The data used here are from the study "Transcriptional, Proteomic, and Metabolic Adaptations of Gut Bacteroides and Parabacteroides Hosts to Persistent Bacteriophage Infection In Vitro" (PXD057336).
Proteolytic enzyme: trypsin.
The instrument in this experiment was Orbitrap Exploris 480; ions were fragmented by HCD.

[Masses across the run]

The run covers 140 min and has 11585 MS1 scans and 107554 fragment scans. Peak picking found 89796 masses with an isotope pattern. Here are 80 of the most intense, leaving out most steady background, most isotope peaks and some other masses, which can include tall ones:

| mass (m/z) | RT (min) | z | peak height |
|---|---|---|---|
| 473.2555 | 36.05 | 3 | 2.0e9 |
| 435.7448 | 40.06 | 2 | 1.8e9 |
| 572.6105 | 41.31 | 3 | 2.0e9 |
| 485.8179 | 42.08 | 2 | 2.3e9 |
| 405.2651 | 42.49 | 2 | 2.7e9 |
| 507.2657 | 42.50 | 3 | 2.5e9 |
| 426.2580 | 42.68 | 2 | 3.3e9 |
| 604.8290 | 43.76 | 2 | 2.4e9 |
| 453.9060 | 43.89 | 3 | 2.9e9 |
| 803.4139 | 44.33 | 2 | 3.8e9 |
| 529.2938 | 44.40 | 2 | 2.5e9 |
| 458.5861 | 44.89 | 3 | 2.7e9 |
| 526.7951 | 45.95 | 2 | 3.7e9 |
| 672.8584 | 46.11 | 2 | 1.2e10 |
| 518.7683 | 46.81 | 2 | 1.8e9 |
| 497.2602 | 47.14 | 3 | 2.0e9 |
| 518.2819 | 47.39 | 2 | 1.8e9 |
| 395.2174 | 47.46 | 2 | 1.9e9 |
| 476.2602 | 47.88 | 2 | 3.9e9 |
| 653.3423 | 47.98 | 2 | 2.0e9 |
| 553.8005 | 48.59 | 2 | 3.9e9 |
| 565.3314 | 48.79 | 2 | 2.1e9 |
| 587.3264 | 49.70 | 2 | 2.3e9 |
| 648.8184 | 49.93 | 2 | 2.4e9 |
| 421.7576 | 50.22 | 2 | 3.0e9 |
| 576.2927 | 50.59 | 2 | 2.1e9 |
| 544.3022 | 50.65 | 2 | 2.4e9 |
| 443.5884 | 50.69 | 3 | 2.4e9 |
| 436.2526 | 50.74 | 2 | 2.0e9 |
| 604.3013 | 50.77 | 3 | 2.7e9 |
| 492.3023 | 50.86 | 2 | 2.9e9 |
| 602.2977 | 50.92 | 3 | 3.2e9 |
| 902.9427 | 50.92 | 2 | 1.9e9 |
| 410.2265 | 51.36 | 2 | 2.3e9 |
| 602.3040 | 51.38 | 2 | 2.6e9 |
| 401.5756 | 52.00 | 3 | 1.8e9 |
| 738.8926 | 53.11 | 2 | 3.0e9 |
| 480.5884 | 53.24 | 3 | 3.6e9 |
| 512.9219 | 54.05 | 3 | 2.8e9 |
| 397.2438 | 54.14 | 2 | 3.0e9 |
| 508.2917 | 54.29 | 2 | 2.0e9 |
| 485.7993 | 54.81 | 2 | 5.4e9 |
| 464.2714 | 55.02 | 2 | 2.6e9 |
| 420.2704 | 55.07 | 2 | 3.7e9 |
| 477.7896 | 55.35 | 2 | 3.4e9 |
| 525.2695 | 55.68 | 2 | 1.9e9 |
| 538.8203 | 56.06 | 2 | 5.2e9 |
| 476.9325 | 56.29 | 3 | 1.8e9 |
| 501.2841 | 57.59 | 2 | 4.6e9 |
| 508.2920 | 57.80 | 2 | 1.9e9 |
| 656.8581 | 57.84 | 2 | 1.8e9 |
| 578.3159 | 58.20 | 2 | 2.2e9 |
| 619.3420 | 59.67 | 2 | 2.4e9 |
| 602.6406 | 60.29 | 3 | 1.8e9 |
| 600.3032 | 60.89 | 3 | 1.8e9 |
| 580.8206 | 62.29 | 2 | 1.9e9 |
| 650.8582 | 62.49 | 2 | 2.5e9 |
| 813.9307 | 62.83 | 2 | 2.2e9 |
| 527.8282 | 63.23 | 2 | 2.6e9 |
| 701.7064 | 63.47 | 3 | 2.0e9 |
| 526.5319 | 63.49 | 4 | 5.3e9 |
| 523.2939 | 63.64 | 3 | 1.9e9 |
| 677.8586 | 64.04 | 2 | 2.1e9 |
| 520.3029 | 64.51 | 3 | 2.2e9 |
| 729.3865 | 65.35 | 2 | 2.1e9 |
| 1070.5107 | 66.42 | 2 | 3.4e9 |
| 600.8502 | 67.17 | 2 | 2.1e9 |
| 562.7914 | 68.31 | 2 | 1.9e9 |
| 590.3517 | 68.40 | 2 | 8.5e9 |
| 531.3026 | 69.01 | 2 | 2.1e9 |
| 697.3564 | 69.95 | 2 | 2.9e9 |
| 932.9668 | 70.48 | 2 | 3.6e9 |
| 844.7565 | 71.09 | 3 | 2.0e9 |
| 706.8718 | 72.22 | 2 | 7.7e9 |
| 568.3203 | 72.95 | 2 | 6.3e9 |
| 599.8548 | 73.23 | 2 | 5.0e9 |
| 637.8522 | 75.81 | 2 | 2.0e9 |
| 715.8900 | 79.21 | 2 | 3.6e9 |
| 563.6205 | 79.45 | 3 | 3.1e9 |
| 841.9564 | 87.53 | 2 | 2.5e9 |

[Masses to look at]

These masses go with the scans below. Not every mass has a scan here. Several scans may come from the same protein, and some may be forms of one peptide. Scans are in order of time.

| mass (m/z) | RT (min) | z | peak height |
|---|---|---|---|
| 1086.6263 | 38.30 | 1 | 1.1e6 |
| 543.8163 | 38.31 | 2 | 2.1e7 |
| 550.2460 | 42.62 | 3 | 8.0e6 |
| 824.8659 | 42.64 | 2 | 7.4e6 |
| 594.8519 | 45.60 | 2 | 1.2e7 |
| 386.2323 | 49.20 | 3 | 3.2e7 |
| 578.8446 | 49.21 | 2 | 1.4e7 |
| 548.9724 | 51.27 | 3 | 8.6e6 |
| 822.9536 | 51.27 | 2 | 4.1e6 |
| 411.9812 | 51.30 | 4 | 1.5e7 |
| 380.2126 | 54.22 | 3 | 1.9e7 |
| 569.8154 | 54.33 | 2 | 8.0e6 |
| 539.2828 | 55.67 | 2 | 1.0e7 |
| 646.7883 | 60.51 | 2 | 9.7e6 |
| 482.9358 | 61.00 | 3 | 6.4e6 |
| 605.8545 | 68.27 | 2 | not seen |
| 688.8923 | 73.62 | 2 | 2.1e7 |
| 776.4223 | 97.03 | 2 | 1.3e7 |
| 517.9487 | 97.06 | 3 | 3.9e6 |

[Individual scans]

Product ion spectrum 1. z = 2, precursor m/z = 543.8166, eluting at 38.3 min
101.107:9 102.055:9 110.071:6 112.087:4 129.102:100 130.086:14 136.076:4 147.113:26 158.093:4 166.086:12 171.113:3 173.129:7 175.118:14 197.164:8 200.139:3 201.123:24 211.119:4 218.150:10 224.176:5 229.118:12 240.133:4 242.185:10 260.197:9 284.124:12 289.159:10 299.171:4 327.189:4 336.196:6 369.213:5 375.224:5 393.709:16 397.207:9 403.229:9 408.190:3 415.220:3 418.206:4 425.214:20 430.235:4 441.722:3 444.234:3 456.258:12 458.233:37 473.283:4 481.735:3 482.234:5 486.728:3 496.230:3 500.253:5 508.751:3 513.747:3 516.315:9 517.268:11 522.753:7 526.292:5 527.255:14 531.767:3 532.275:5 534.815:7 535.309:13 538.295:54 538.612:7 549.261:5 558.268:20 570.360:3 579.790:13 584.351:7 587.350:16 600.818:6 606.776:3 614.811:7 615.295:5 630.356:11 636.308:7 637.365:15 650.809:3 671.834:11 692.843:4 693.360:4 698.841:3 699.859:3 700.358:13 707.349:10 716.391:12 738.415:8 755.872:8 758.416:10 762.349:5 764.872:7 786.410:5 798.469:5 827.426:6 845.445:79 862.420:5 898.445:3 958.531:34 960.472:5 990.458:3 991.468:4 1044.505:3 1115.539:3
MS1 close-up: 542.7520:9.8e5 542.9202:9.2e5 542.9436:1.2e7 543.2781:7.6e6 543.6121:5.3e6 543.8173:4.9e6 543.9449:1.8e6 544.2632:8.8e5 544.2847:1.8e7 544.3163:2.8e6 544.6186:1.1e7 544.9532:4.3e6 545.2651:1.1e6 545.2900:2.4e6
Peptide call: KLSQIVENR 99%
Interpreted peaks: 845.445 [y7], 958.531 [y8], 175.118 [y1], 535.309 [prec-NH3++], 630.356 [y5], 517.268 [y4], 758.416 [y6], 289.159 [y2], 242.185 [b2], 101.107 [a1], 102.055 [imm E], 534.815 [prec-H2O++], 827.426 [y7-H2O], 798.469 [b7], 224.176 [b2-H2O], 418.206 [y3], 158.093 [y1-NH3], 112.087 [imm R-NH3], 570.360 [b5]
Likely co-fragmented peptide: ARLDKSDEEAINAAK [z=3] - 147.113 [y1], 218.150 [y2], 403.229 [y4], 456.258 [b4], 516.315 [y5], 584.351 [b5], 587.350 [y6], 716.391 [y7], 786.410 [b7]

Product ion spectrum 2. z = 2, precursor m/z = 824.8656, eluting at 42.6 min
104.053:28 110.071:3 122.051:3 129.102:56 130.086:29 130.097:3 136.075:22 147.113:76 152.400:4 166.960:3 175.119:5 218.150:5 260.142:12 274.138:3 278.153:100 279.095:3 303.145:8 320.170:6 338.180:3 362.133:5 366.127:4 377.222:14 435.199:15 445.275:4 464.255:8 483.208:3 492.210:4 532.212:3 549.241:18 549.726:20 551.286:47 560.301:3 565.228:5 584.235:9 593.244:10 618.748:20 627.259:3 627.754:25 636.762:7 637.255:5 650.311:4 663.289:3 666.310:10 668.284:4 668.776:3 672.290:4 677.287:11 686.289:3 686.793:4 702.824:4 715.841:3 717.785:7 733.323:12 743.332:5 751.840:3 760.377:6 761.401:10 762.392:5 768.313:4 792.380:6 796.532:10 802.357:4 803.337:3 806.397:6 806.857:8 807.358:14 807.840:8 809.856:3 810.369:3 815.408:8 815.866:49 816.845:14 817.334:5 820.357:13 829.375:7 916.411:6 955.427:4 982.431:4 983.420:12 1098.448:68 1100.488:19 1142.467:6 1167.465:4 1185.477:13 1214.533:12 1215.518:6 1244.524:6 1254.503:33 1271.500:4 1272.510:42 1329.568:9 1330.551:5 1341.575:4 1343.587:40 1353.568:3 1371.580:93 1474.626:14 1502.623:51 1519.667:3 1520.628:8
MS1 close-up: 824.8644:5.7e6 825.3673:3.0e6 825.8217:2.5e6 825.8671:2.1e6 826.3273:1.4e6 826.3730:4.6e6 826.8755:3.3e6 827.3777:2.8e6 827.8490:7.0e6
Peptide call: YRDNPSSYDSSVMK 99%
Interpreted peaks: 278.153 [y2], 1371.580 [b12], 147.113 [y1], 1098.448 [b9], 129.102 [y1-H2O], 1502.623 [b13], 815.866 [prec-H2O++], 551.286 [y5], 1272.510 [b11], 1343.587 [a12], 1254.503 [b11-H2O], 130.086 [y1-NH3], 104.053 [imm M], 627.754 [b11-H2O++], 136.075 [imm Y], 549.726 [b9++], 1100.488 [y10], 549.241 [b4], 435.199 [b3], 1474.626 [a13], 377.222 [y3], 820.357 [b7], 1185.477 [b10], 260.142 [y2-H2O], 1214.533 [y11], 733.323 [b6], 983.420 [b8], 677.287 [b12-H2O++], 666.310 [y6], 593.244 [b10++], 584.235 [b10-H2O++], 1329.568 [y12], 464.255 [y4], 303.145 [b2-NH3], 636.762 [b11++], 829.375 [y7], 320.170 [b2], 1244.524 [a11], 916.411 [y8], 743.332 [y13++], 1167.465 [b10-H2O], 686.793 [b12++ iso1], 492.210 [b8++], 955.427 [a8], 366.127 [internal-SYD], 279.095 [internal-YD], 1353.568 [b12-H2O], 532.212 [b4-NH3], 686.289 [b12++], 803.337 [b7-NH3], 274.138 [internal-SSV], 483.208 [b8-H2O++]

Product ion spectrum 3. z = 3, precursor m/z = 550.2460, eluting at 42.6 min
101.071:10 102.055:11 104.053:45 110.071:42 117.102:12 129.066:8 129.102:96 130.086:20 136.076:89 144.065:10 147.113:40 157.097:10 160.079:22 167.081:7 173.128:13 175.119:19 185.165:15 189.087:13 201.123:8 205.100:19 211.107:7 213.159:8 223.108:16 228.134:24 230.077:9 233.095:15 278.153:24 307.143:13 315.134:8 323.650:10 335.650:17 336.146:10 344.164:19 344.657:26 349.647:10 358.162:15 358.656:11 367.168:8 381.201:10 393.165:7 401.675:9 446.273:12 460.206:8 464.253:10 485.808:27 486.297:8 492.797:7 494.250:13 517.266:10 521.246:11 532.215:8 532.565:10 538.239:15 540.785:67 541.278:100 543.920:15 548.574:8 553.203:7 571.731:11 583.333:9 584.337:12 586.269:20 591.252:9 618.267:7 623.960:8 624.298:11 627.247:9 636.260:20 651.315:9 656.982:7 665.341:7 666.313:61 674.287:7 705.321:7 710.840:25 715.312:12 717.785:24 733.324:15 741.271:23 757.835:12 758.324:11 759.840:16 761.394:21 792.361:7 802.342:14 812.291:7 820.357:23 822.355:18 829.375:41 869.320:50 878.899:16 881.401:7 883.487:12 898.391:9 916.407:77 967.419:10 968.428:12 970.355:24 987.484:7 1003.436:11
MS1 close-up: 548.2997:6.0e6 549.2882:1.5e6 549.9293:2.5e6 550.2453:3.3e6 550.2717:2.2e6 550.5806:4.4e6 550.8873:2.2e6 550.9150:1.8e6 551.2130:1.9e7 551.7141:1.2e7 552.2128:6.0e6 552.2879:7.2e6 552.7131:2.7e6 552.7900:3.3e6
The same neutral mass as scan 2, in a different charge state and at about the same time. The peaks in common include scan 2's b6, b7, y1, y2, y4, y6, y7 and y8.
Peptide call: YRDNPSSYDSSVMK 99%
Interpreted peaks: 129.102 [y1-H2O], 136.076 [imm Y], 916.407 [y8], 666.313 [y6], 104.053 [imm M], 829.375 [y7], 147.113 [y1], 278.153 [y2], 820.357 [b7], 130.086 [y1-NH3], 733.324 [b6], 358.162 [b6-H2O++], 802.342 [b7-H2O], 715.312 [b6-H2O], 1003.436 [y9], 358.656 [b6-NH3++], 464.253 [y4], 323.650 [b5++], 898.391 [y8-H2O], 401.675 [b7-H2O++], 532.215 [b4-NH3], 367.168 [b6++], 315.134 [b5-NH3++], 792.361 [a7]

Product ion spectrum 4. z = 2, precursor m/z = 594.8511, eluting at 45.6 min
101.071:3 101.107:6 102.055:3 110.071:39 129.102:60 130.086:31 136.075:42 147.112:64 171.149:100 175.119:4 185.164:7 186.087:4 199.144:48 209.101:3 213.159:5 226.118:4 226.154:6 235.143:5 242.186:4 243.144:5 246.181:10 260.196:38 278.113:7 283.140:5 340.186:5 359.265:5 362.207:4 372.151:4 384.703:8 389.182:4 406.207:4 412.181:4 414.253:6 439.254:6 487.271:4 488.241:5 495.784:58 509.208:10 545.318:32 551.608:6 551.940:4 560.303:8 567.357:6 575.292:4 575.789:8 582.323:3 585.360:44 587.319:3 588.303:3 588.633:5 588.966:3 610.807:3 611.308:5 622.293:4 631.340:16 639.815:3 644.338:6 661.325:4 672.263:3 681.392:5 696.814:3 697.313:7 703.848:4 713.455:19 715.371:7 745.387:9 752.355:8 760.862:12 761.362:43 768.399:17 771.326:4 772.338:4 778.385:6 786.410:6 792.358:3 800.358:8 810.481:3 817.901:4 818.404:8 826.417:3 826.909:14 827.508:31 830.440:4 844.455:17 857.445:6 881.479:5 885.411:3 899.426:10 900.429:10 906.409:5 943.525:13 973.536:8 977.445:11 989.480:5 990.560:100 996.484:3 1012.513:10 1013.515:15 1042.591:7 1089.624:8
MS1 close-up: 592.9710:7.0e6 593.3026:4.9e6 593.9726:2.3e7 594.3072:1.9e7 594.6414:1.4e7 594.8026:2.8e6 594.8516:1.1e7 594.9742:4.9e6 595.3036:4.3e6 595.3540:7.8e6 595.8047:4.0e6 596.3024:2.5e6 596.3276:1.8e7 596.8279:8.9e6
Peptide call: LKELTKNNTK 40% / VSNKTNATLLK 5%
More than one peptide fits the precursor and some of the fragments.
Interpreted peaks for the leading candidate: 147.112 [y1], 129.102 [y1-H2O], 585.360 [b5], 827.508 [b7], 130.086 [y1-NH3], 713.455 [b6], 1042.591 [b9], 414.253 [b7++], 101.107 [imm K], 567.357 [b5-H2O], 362.207 [y3], 242.186 [b2], 102.055 [imm E], 810.481 [b7-NH3], 587.319 [y5-NH3]

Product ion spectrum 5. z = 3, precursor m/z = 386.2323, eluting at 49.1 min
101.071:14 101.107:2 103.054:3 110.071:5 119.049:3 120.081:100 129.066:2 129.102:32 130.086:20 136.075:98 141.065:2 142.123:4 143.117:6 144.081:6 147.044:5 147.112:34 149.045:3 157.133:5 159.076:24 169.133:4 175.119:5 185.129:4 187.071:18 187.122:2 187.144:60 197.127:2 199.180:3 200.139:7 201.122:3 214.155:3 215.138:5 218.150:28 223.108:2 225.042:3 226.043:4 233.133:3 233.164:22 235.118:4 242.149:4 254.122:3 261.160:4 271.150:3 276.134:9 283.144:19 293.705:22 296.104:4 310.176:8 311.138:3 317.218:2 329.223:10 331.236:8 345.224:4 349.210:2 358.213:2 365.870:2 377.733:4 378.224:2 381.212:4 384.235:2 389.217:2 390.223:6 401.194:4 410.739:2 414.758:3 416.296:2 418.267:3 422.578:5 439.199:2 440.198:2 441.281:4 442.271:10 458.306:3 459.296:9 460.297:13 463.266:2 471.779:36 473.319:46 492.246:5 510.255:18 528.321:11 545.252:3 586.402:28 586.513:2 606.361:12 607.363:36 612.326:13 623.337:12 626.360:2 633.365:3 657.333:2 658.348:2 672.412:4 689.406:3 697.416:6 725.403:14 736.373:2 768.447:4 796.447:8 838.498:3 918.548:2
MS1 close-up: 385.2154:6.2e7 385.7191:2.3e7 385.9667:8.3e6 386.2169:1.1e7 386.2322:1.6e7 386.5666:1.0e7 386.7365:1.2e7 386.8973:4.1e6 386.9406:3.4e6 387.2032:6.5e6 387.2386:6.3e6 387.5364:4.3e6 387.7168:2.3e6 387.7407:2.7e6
Peptide call: TINRPPFIAK 99%
Interpreted peaks: 120.081 [imm F], 187.144 [a2], 471.779 [y8++], 147.112 [y1], 129.102 [y1-H2O], 218.150 [y2], 130.086 [y1-NH3], 528.321 [y9++], 331.236 [y3], 200.139 [y2-H2O], 215.138 [b2], 672.412 [y6], 201.122 [y2-NH3], 414.758 [y7++], 463.266 [y8-NH3++], 197.127 [b2-H2O], 358.213 [internal-PFI], 384.235 [internal-INR], 101.107 [imm K]

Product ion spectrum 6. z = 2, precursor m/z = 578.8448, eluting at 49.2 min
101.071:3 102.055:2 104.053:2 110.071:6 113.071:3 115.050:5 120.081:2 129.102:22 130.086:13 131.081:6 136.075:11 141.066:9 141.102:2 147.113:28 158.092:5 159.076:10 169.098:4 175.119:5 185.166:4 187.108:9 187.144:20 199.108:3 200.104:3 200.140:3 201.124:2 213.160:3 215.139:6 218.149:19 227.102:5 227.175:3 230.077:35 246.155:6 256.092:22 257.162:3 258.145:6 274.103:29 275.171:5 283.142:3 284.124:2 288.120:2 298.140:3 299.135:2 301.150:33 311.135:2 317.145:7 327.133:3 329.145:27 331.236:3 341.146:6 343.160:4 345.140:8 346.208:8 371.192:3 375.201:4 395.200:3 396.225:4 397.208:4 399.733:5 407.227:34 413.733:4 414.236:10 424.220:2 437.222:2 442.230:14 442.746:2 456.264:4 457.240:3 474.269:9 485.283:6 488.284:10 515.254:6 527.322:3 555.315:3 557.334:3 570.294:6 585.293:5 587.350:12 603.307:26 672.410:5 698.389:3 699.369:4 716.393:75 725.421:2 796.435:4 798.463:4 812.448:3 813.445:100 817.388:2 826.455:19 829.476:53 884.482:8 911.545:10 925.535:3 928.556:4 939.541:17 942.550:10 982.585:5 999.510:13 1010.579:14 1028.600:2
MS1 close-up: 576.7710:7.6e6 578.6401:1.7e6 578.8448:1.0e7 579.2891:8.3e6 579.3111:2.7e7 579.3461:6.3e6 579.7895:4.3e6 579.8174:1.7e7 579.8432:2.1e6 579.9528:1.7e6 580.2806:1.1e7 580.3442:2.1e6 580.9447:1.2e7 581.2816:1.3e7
Same neutral mass as scan 5, at another charge and at about the same time. Shared peaks include scan 5's b2, y1, y2, y3 and y6.
Peptide call: TINRPPFIAK 99%
Interpreted peaks: 147.113 [y1], 129.102 [y1-H2O], 187.144 [a2], 826.455 [b7], 218.149 [y2], 939.541 [b8], 1010.579 [b9], 130.086 [y1-NH3], 942.550 [y8], 911.545 [a8], 215.139 [b2], 485.283 [b4], 982.585 [a9], 672.410 [y6], 798.463 [a7], 413.733 [b7++], 200.140 [y2-H2O], 331.236 [y3], 201.124 [y2-NH3], 120.081 [imm F]
Likely co-fragmented peptide: GTDAPEVIEAR [z=2] - 159.076 [b2], 175.119 [y1], 246.155 [y2], 274.103 [b3], 345.140 [b4], 375.201 [y3], 488.284 [y4], 587.350 [y5], 716.393 [y6], 813.445 [y7], 884.482 [y8], 999.510 [y9]

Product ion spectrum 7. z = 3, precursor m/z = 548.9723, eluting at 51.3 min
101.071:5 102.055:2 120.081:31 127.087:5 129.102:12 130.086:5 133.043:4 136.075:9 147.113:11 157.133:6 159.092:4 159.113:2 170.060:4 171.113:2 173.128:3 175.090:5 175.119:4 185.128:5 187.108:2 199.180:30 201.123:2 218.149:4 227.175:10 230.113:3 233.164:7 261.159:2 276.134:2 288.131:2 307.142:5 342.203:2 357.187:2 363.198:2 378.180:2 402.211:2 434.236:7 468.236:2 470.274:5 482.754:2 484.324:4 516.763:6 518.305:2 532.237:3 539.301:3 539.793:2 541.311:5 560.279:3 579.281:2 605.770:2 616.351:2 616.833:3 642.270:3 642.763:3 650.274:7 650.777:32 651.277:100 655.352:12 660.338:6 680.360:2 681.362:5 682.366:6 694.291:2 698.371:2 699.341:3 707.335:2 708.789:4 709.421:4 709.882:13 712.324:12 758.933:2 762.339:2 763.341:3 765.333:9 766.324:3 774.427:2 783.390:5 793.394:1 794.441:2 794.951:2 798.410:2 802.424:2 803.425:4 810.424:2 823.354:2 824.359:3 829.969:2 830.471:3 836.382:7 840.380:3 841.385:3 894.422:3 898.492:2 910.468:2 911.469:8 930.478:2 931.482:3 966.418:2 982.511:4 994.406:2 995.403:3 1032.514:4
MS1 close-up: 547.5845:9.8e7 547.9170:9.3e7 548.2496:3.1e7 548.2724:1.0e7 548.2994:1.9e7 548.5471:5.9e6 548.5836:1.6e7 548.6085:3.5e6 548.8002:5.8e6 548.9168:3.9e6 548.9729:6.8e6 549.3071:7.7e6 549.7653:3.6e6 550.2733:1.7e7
Peptide call: LIVSLSPHVHGGDSVK 99%
Interpreted peaks: 199.180 [a2], 129.102 [y1-H2O], 147.113 [y1], 227.175 [b2], 660.338 [y13++], 516.763 [y10++], 130.086 [y1-NH3], 1032.514 [y10], 699.341 [y7], 560.279 [y11++], 468.236 [y9++], 798.410 [y8]
Likely co-fragmented peptide: RAEIANFQYDASTR [z=3] - 175.119 [y1], 357.187 [b3], 363.198 [y3], 434.236 [y4], 470.274 [b4], 541.311 [b5], 655.352 [b6], 712.324 [y6], 802.424 [b7], 840.380 [y7], 930.478 [b8]

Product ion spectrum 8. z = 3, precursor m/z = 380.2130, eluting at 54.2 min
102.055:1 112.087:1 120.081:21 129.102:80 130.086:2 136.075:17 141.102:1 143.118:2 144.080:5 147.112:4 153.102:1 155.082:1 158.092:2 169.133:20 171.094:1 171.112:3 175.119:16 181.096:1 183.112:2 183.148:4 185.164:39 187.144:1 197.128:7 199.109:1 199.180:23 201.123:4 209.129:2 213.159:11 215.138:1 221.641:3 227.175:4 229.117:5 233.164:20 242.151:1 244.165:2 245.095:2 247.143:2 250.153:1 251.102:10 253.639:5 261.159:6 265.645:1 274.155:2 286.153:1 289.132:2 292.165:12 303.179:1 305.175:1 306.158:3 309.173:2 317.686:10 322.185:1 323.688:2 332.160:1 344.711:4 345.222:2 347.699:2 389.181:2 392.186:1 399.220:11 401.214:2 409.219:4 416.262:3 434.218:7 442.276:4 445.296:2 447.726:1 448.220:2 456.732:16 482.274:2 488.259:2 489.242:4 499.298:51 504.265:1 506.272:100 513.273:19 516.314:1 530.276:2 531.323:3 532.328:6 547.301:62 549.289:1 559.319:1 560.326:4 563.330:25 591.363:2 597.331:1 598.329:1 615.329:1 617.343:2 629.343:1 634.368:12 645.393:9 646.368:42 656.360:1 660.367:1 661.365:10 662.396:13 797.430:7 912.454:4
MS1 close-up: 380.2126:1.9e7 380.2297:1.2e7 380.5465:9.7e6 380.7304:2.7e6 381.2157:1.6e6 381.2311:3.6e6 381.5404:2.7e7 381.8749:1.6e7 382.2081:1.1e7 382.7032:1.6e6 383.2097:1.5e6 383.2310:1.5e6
Peptide call: ILDYKPSFR 99%
Interpreted peaks: 506.272 [y4], 199.180 [a2], 120.081 [imm F], 513.273 [y8++], 136.075 [imm Y], 456.732 [y7++], 175.119 [y1], 634.368 [y5], 399.220 [y6++], 317.686 [y5++], 797.430 [y6], 253.639 [y4++], 912.454 [y7], 409.219 [y3], 227.175 [b2], 489.242 [y4-NH3], 158.092 [y1-NH3], 488.259 [y4-H2O], 448.220 [y7-NH3++], 309.173 [y5-NH3++], 617.343 [y5-NH3], 322.185 [y2], 504.265 [y8-H2O++], 447.726 [y7-H2O++], 332.160 [internal-PSF], 112.087 [imm R-NH3]
Likely co-fragmented peptide: IFGPVAR [z=2] - 261.159 [b2], 345.222 [y3], 442.276 [y4], 499.298 [y5], 646.368 [y6]

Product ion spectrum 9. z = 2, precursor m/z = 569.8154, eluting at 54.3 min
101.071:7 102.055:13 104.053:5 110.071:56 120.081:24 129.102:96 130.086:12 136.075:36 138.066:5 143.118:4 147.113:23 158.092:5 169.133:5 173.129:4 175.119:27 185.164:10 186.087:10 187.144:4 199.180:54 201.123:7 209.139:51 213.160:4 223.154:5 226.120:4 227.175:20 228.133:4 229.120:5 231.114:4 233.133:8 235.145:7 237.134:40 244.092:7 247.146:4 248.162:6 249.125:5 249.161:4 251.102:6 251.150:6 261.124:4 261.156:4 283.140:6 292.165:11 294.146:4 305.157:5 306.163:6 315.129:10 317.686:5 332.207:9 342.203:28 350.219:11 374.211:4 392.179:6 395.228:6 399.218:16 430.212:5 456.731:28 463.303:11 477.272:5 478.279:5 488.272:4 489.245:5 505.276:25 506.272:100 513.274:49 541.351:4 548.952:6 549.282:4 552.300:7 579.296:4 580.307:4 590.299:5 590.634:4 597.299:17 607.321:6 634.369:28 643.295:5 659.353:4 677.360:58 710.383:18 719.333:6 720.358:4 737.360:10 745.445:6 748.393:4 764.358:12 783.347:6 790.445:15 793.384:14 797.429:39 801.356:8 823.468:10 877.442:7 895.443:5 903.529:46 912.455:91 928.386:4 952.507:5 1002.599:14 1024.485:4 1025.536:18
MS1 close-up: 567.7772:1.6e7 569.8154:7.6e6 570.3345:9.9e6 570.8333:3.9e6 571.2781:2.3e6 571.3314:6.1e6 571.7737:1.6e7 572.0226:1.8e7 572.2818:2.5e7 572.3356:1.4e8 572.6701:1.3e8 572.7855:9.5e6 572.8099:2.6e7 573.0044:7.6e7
Same neutral mass as scan 8, at another charge and at about the same time. Recurring here: scan 8's y4, y5, y5++, y6, y6++, y7, y7++ and y8++.
Peptide call: ILDYKPSFR 99%
Interpreted peaks: 506.272 [y4], 912.455 [y7], 199.180 [a2], 513.274 [y8++], 797.429 [y6], 136.075 [imm Y], 634.369 [y5], 456.731 [y7++], 342.203 [b3], 175.119 [y1], 120.081 [imm F], 227.175 [b2], 1025.536 [y8], 399.218 [y6++], 292.165 [internal-YK], 201.123 [internal-LD-CO], 392.179 [internal-LDY], 305.157 [y2-NH3], 229.120 [internal-LD], 489.245 [y4-NH3], 158.092 [y1-NH3], 317.686 [y5++]
Likely co-fragmented peptide: HVLLPGQFTK [z=2] - 147.113 [y1], 237.134 [b2], 248.162 [y2], 350.219 [b3], 395.228 [y3], 463.303 [b4], 580.307 [y5], 677.360 [y6], 790.445 [y7], 903.529 [y8], 1002.599 [y9]

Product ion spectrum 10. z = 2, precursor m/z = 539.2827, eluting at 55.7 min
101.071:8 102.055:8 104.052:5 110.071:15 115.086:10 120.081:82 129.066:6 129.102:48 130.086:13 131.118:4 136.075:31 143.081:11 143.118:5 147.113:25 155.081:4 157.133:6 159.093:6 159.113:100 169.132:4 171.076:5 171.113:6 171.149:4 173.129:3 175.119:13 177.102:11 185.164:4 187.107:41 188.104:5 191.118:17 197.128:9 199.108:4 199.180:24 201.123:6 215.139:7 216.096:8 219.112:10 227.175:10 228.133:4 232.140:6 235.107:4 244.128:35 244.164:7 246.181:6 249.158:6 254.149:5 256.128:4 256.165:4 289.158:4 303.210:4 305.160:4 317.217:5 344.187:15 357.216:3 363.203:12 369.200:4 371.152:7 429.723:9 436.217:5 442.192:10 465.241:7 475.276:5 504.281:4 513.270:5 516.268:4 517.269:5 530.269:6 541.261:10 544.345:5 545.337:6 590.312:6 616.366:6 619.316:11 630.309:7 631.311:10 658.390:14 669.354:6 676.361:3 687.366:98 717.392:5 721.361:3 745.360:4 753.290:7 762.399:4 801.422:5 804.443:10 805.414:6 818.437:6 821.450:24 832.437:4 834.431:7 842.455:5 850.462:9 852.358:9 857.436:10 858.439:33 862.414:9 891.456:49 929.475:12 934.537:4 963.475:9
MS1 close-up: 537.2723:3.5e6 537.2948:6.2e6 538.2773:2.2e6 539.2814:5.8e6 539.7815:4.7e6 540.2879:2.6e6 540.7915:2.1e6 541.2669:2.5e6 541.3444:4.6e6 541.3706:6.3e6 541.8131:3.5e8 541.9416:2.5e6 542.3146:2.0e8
Peptide call: SVGFPGTDAVK 99%
Interpreted peaks: 159.113 [a2], 687.366 [y7], 120.081 [imm F], 891.456 [y9], 129.102 [y1-H2O], 187.107 [b2], 244.128 [b3], 147.113 [y1], 344.187 [y7++], 130.086 [y1-NH3], 442.192 [internal-PGTDA], 541.261 [internal-PGTDAV], 834.431 [y8], 171.113 [internal-AV], 246.181 [y2], 530.269 [prec-H2O++], 590.312 [y6], 669.354 [y7-H2O], 143.118 [internal-AV-CO], 317.217 [y3], 516.268 [y5-NH3], 155.081 [internal-PG], 256.128 [internal-PGT]
Likely co-fragmented peptide: AAIYNGLQVK [z=2] - 143.081 [b2], 256.165 [b3], 544.345 [y5], 658.390 [y6], 821.450 [y7], 934.537 [y8]

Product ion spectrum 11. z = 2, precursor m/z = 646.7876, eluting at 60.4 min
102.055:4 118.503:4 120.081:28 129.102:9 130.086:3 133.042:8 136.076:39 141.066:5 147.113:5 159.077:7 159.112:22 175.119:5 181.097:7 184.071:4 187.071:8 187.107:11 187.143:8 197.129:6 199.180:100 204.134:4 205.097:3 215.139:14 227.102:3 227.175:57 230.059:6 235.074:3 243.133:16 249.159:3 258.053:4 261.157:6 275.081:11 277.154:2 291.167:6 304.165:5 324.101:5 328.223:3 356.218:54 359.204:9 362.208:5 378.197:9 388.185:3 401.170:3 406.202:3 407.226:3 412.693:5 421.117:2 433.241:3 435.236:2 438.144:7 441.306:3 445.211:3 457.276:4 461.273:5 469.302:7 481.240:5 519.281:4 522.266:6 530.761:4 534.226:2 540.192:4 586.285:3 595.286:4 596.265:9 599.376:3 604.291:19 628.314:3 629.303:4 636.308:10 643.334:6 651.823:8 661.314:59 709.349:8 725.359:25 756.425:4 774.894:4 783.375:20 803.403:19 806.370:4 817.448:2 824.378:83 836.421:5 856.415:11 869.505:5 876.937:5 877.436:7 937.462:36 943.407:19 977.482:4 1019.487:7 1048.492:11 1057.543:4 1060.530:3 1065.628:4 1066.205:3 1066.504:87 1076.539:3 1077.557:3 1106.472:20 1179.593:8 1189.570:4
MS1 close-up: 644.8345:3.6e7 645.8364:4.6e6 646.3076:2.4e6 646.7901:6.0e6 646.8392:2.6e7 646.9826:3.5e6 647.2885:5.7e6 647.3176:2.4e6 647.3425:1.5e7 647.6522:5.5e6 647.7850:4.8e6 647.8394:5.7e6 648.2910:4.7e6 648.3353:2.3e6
Peptide call: SVYC[Carbamidomethyl]FNYPSR 99%
Interpreted peaks: 136.076 [imm Y], 120.081 [imm F], 159.112 [a2], 1106.472 [y8], 783.375 [y6], 943.407 [y7], 187.107 [b2], 636.308 [y5], 359.204 [y3], 133.042 [imm C(cam)], 522.266 [y4], 175.119 [y1]
Likely co-fragmented peptide: IIEIYGPESSGK [z=2] - 147.113 [y1], 204.134 [y2], 227.175 [b2], 291.167 [y3], 356.218 [b3], 378.197 [y4], 469.302 [b4], 604.291 [y6], 661.314 [y7], 824.378 [y8], 937.462 [y9], 1066.504 [y10], 1179.593 [y11]

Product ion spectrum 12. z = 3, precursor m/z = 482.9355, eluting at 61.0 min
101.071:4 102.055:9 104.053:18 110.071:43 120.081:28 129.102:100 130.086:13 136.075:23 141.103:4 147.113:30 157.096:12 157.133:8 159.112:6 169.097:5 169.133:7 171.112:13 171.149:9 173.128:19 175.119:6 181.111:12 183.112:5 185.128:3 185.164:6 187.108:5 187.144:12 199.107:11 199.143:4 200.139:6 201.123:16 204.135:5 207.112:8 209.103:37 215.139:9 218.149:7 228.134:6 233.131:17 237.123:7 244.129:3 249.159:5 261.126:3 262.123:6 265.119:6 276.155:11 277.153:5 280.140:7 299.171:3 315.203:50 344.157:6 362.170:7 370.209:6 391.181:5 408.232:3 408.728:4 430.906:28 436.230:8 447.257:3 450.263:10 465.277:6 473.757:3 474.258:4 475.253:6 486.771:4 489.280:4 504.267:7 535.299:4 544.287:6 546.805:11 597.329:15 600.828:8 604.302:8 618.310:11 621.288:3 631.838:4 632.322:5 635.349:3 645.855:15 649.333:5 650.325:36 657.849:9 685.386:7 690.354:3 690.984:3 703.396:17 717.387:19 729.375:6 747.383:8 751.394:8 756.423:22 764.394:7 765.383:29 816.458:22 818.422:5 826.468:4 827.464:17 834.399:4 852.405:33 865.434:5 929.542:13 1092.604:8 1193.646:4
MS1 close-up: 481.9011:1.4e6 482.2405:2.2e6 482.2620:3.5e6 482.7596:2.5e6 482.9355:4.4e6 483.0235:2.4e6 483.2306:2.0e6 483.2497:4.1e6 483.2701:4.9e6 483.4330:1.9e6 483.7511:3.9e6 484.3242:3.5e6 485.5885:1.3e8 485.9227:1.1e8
Peptide call: GVPTYLVLDREGK 99%
Interpreted peaks: 129.102 [a2], 147.113 [y1], 430.906 [y11+++], 136.075 [imm Y], 816.458 [y7], 717.387 [y6], 597.329 [y10++], 645.855 [y11++], 130.086 [y1-NH3], 929.542 [y8], 157.096 [b2], 546.805 [y9++], 102.055 [imm E], 1092.604 [y9], 604.302 [y5], 362.170 [internal-PTY], 475.253 [internal-PTYL], 465.277 [y8++], 344.157 [internal-PTY-H2O], 187.108 [y2-NH3], 204.135 [y2], 489.280 [y4], 408.728 [y7++], 1193.646 [y10]
Likely co-fragmented peptide: LSFNLDKE [z=2] - 201.123 [b2], 276.155 [y2], 391.181 [y3], 504.267 [y4], 618.310 [y5], 852.405 [y7]

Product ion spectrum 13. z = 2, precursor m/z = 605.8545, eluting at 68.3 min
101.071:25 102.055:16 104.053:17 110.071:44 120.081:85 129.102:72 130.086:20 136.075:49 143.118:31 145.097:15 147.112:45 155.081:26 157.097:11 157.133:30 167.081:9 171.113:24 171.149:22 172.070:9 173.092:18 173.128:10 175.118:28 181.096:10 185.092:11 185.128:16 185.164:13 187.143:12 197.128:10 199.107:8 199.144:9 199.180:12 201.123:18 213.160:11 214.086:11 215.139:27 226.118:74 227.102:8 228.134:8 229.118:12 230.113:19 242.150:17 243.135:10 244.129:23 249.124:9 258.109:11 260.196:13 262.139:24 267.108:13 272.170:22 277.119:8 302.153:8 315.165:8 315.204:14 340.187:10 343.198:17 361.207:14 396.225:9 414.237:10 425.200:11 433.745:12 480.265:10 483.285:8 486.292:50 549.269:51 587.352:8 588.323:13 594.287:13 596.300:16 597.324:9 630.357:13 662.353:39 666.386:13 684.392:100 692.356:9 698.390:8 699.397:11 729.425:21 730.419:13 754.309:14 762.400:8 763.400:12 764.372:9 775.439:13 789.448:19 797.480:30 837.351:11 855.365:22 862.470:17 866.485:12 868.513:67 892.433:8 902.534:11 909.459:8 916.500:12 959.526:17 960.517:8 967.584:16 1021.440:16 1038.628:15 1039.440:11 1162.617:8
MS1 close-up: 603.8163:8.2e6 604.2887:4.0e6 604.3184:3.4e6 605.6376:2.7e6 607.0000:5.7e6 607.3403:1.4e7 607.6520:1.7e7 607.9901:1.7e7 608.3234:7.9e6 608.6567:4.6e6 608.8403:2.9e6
Peptide call: ATAVALPTPEIK 99%
Interpreted peaks: 684.392 [y6], 226.118 [b3-H2O], 129.102 [y1-H2O], 868.513 [y8], 486.292 [y4], 147.112 [y1], 797.480 [y7], 155.081 [b2-H2O], 244.129 [b3], 130.086 [y1-NH3], 173.092 [b2], 242.150 [internal-AVA], 343.198 [b4], 967.584 [y9], 102.055 [imm E], 145.097 [a2], 1038.628 [y10], 315.204 [a4], 260.196 [y2], 666.386 [y6-H2O], 425.200 [internal-PTPE], 340.187 [internal-PEI], 414.237 [b5], 396.225 [b5-H2O]
Likely co-fragmented peptide: VVEHEC[Carbamidomethyl]TPSILGMVDK [z=3] - 199.144 [b2], 262.139 [y2], 361.207 [y3], 549.269 [y5], 594.287 [b5], 662.353 [y6], 775.439 [y7], 855.365 [b7], 862.470 [y8], 959.526 [y9]

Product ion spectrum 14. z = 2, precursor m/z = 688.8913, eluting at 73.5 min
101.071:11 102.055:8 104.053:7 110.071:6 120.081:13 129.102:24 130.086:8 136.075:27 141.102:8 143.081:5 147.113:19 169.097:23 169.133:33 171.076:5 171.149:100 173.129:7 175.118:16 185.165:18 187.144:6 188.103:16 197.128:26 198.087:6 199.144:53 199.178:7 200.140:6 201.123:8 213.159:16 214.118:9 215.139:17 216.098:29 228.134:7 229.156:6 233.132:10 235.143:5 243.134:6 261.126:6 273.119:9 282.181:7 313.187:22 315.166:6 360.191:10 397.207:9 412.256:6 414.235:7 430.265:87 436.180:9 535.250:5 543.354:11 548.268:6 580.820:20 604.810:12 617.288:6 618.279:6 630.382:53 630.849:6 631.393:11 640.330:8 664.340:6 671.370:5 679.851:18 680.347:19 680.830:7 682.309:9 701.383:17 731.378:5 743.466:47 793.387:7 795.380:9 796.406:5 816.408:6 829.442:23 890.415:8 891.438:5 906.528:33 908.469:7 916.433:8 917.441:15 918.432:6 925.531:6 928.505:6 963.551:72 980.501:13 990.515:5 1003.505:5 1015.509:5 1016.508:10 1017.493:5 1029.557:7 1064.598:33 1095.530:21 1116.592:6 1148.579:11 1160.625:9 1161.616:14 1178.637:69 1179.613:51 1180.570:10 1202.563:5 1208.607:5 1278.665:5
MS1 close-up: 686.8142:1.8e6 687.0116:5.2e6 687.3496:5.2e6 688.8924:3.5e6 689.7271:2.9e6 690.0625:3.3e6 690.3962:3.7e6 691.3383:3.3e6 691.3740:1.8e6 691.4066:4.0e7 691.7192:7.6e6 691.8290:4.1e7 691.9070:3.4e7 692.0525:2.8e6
Peptide call: VVNTGYISLPSVK 99%
Interpreted peaks: 171.149 [a2], 430.265 [y4], 963.551 [y9], 1178.637 [y11], 630.382 [y6], 199.144 [b2], 743.466 [y7], 1064.598 [y10], 906.528 [y8], 216.098 [internal-NT], 136.075 [imm Y], 129.102 [y1-H2O], 313.187 [b3], 580.820 [y11-H2O++], 147.113 [y1], 188.103 [internal-NT-CO], 1161.616 [y11-NH3], 543.354 [y5], 1160.625 [y11-H2O], 397.207 [b4-NH3], 436.180 [internal-NTGY], 273.119 [internal-NTG], 214.118 [internal-VN], 201.123 [internal-IS], 130.086 [y1-NH3], 414.235 [b4], 173.129 [internal-IS-CO], 198.087 [internal-NT-H2O], 630.849 [y12-NH3++], 617.288 [b6-NH3], 412.256 [y4-H2O], 229.156 [y2-NH3], 315.166 [internal-VNT]
Likely co-fragmented peptide: VLLVDKEGAITVGAPTVEGAK [z=3] - 213.159 [b2], 701.383 [y7], 829.442 [y9], 925.531 [b9], 928.505 [y10], 1029.557 [y11]

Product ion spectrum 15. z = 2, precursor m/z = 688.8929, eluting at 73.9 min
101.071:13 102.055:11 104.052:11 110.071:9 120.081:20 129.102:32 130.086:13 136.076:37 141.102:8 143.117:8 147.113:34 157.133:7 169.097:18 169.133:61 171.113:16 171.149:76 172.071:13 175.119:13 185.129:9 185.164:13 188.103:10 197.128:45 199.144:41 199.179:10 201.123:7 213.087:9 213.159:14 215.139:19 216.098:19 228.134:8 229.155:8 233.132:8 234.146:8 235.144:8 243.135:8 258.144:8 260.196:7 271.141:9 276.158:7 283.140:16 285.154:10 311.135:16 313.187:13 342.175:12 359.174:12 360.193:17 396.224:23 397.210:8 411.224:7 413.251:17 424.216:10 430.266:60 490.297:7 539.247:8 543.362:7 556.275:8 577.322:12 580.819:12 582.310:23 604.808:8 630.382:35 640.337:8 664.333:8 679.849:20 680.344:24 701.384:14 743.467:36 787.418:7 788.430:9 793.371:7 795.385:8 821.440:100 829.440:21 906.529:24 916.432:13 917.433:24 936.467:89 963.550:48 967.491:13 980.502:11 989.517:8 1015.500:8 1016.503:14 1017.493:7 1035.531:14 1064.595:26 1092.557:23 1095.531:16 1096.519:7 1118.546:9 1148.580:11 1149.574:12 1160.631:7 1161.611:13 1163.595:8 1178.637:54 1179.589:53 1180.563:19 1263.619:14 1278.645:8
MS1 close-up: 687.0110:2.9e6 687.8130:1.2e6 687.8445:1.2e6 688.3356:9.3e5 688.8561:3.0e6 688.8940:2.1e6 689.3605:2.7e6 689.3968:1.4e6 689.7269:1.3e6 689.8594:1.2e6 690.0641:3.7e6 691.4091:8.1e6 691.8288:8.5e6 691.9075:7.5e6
Same precursor as scan 14 and at about the same time. Recurring here: that scan's y1, y4, y6, y7, y8, y9, y10 and y11.
Peptide call: VVNTGYISLPSVK 99%
Interpreted peaks: 171.149 [a2], 430.266 [y4], 1178.637 [y11], 963.550 [y9], 199.144 [b2], 136.076 [imm Y], 743.467 [y7], 630.382 [y6], 147.113 [y1], 129.102 [y1-H2O], 1064.595 [y10], 906.529 [y8], 396.224 [b4-H2O], 313.187 [b3], 1161.611 [y11-NH3], 130.086 [y1-NH3], 580.819 [y11-H2O++], 229.155 [y2-NH3], 397.210 [b4-NH3], 1160.631 [y11-H2O]
Likely co-fragmented peptide: LGNGVDPFSTIEK [z=2] - 171.113 [b2], 276.158 [y2], 285.154 [b3], 342.175 [b4], 556.275 [b6], 577.322 [y5], 821.440 [y7], 936.467 [y8], 1035.531 [y9], 1092.557 [y10], 1263.619 [y12]

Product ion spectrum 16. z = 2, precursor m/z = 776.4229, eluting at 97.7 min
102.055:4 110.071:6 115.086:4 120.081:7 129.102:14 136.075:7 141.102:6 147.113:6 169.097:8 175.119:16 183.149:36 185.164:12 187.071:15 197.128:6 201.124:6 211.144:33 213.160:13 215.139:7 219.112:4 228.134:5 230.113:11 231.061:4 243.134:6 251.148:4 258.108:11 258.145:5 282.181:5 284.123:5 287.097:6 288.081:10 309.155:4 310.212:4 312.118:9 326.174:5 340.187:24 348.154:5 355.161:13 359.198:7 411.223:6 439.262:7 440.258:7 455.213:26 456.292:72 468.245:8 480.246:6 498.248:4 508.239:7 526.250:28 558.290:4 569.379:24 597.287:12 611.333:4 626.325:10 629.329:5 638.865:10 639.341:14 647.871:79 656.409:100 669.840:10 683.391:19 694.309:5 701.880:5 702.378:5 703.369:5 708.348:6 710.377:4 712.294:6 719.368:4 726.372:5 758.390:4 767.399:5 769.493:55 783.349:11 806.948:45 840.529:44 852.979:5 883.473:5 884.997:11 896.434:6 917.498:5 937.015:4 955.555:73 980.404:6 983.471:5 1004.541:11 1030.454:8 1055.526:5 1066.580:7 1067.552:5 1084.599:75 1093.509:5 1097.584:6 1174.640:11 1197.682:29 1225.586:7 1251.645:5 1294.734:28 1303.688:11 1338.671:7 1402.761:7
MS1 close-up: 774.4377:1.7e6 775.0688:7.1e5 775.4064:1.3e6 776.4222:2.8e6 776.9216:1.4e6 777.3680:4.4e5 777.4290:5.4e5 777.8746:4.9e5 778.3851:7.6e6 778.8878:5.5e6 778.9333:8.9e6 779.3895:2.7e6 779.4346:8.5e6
Peptide call: ADAPLEDAISLPALR 99%
Interpreted peaks: 656.409 [y6], 647.871 [y12++], 1084.599 [y10], 955.555 [y9], 456.292 [y4], 769.493 [y7], 840.529 [y8], 183.149 [internal-PL-CO], 211.144 [internal-PL], 1197.682 [y11], 1294.734 [y12], 526.250 [internal-PLEDA], 455.213 [internal-PLED], 340.187 [internal-PLE], 569.379 [y5], 683.391 [y13++], 175.119 [y1], 187.071 [b2], 355.161 [b4], 597.287 [b6], 258.108 [b3], 230.113 [a3], 783.349 [b8], 638.865 [y12-H2O++], 169.097 [internal-AP], 468.245 [b5], 439.262 [y4-NH3], 215.139 [internal-LE-CO], 1066.580 [y10-H2O], 896.434 [b9], 243.134 [internal-LE], 201.124 [internal-IS], 411.223 [internal-APLE], 141.102 [internal-AP-CO], 694.309 [b7-H2O], 284.123 [internal-DAP], 282.181 [internal-APL], 983.471 [b10], 102.055 [imm E]

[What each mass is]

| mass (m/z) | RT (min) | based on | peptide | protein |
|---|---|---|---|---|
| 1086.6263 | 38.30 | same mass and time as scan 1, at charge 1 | KLSQIVENR | DUF695 domain-containing protein (A0A4Q5HG88) |
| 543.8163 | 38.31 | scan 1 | KLSQIVENR | DUF695 domain-containing protein (A0A4Q5HG88) |
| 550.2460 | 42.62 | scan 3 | YRDNPSSYDSSVMK | TlpA family protein disulfide reductase (A0A415ND25) |
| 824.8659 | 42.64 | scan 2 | YRDNPSSYDSSVMK | TlpA family protein disulfide reductase (A0A415ND25) |
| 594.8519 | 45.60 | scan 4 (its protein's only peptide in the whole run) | LKELTKNNTK (only a guess) | Aminotransferase (A0A174VLE7), if the peptide is right (rests on one peptide) |
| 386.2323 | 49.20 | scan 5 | TINRPPFIAK | TlpA family protein disulfide reductase (A0A415ND25) |
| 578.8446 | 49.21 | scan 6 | TINRPPFIAK | TlpA family protein disulfide reductase (A0A415ND25) |
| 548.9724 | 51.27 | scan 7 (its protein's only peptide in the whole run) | LIVSLSPHVHGGDSVK | rnfD (rests on one peptide) |
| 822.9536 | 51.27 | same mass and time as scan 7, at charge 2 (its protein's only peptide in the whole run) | LIVSLSPHVHGGDSVK | rnfD (rests on one peptide) |
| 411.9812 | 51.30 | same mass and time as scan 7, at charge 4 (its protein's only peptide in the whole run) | LIVSLSPHVHGGDSVK | rnfD (rests on one peptide) |
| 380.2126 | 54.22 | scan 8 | ILDYKPSFR | TlpA family protein disulfide reductase (A0A415ND25) |
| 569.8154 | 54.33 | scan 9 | ILDYKPSFR | TlpA family protein disulfide reductase (A0A415ND25) |
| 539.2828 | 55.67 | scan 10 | SVGFPGTDAVK | TlpA family protein disulfide reductase (A0A415ND25) |
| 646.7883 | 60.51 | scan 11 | SVYC[Carbamidomethyl]FNYPSR | TlpA family protein disulfide reductase (A0A415ND25) |
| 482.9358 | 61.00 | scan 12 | GVPTYLVLDREGK | TlpA family protein disulfide reductase (A0A415ND25) |
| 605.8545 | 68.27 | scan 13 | ATAVALPTPEIK | TlpA family protein disulfide reductase (A0A415ND25) |
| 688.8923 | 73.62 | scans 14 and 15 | VVNTGYISLPSVK | TlpA family protein disulfide reductase (A0A415ND25) |
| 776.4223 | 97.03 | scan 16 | ADAPLEDAISLPALR | DUF695 domain-containing protein (A0A4Q5HG88) |
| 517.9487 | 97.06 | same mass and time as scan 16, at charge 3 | ADAPLEDAISLPALR | DUF695 domain-containing protein (A0A4Q5HG88) |

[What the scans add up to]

- Scans 1 and 16: 2 peptides of DUF695 domain-containing protein (EAJ06_05905, A0A4Q5HG88, Bacteroides intestinalis). These scans cover residues 40-48 and 194-208 of its 383 residues.
- Scans 2, 3, 5, 6, 8, 9, 10, 11, 12, 13, 14 and 15: 8 peptides of TlpA family protein disulfide reductase (DWZ95_04385, A0A415ND25, Bacteroides intestinalis). These scans cover residues 24-33, 155-166, 176-184, 399-421, 446-459, 656-668 and 673-683 of its 695 residues.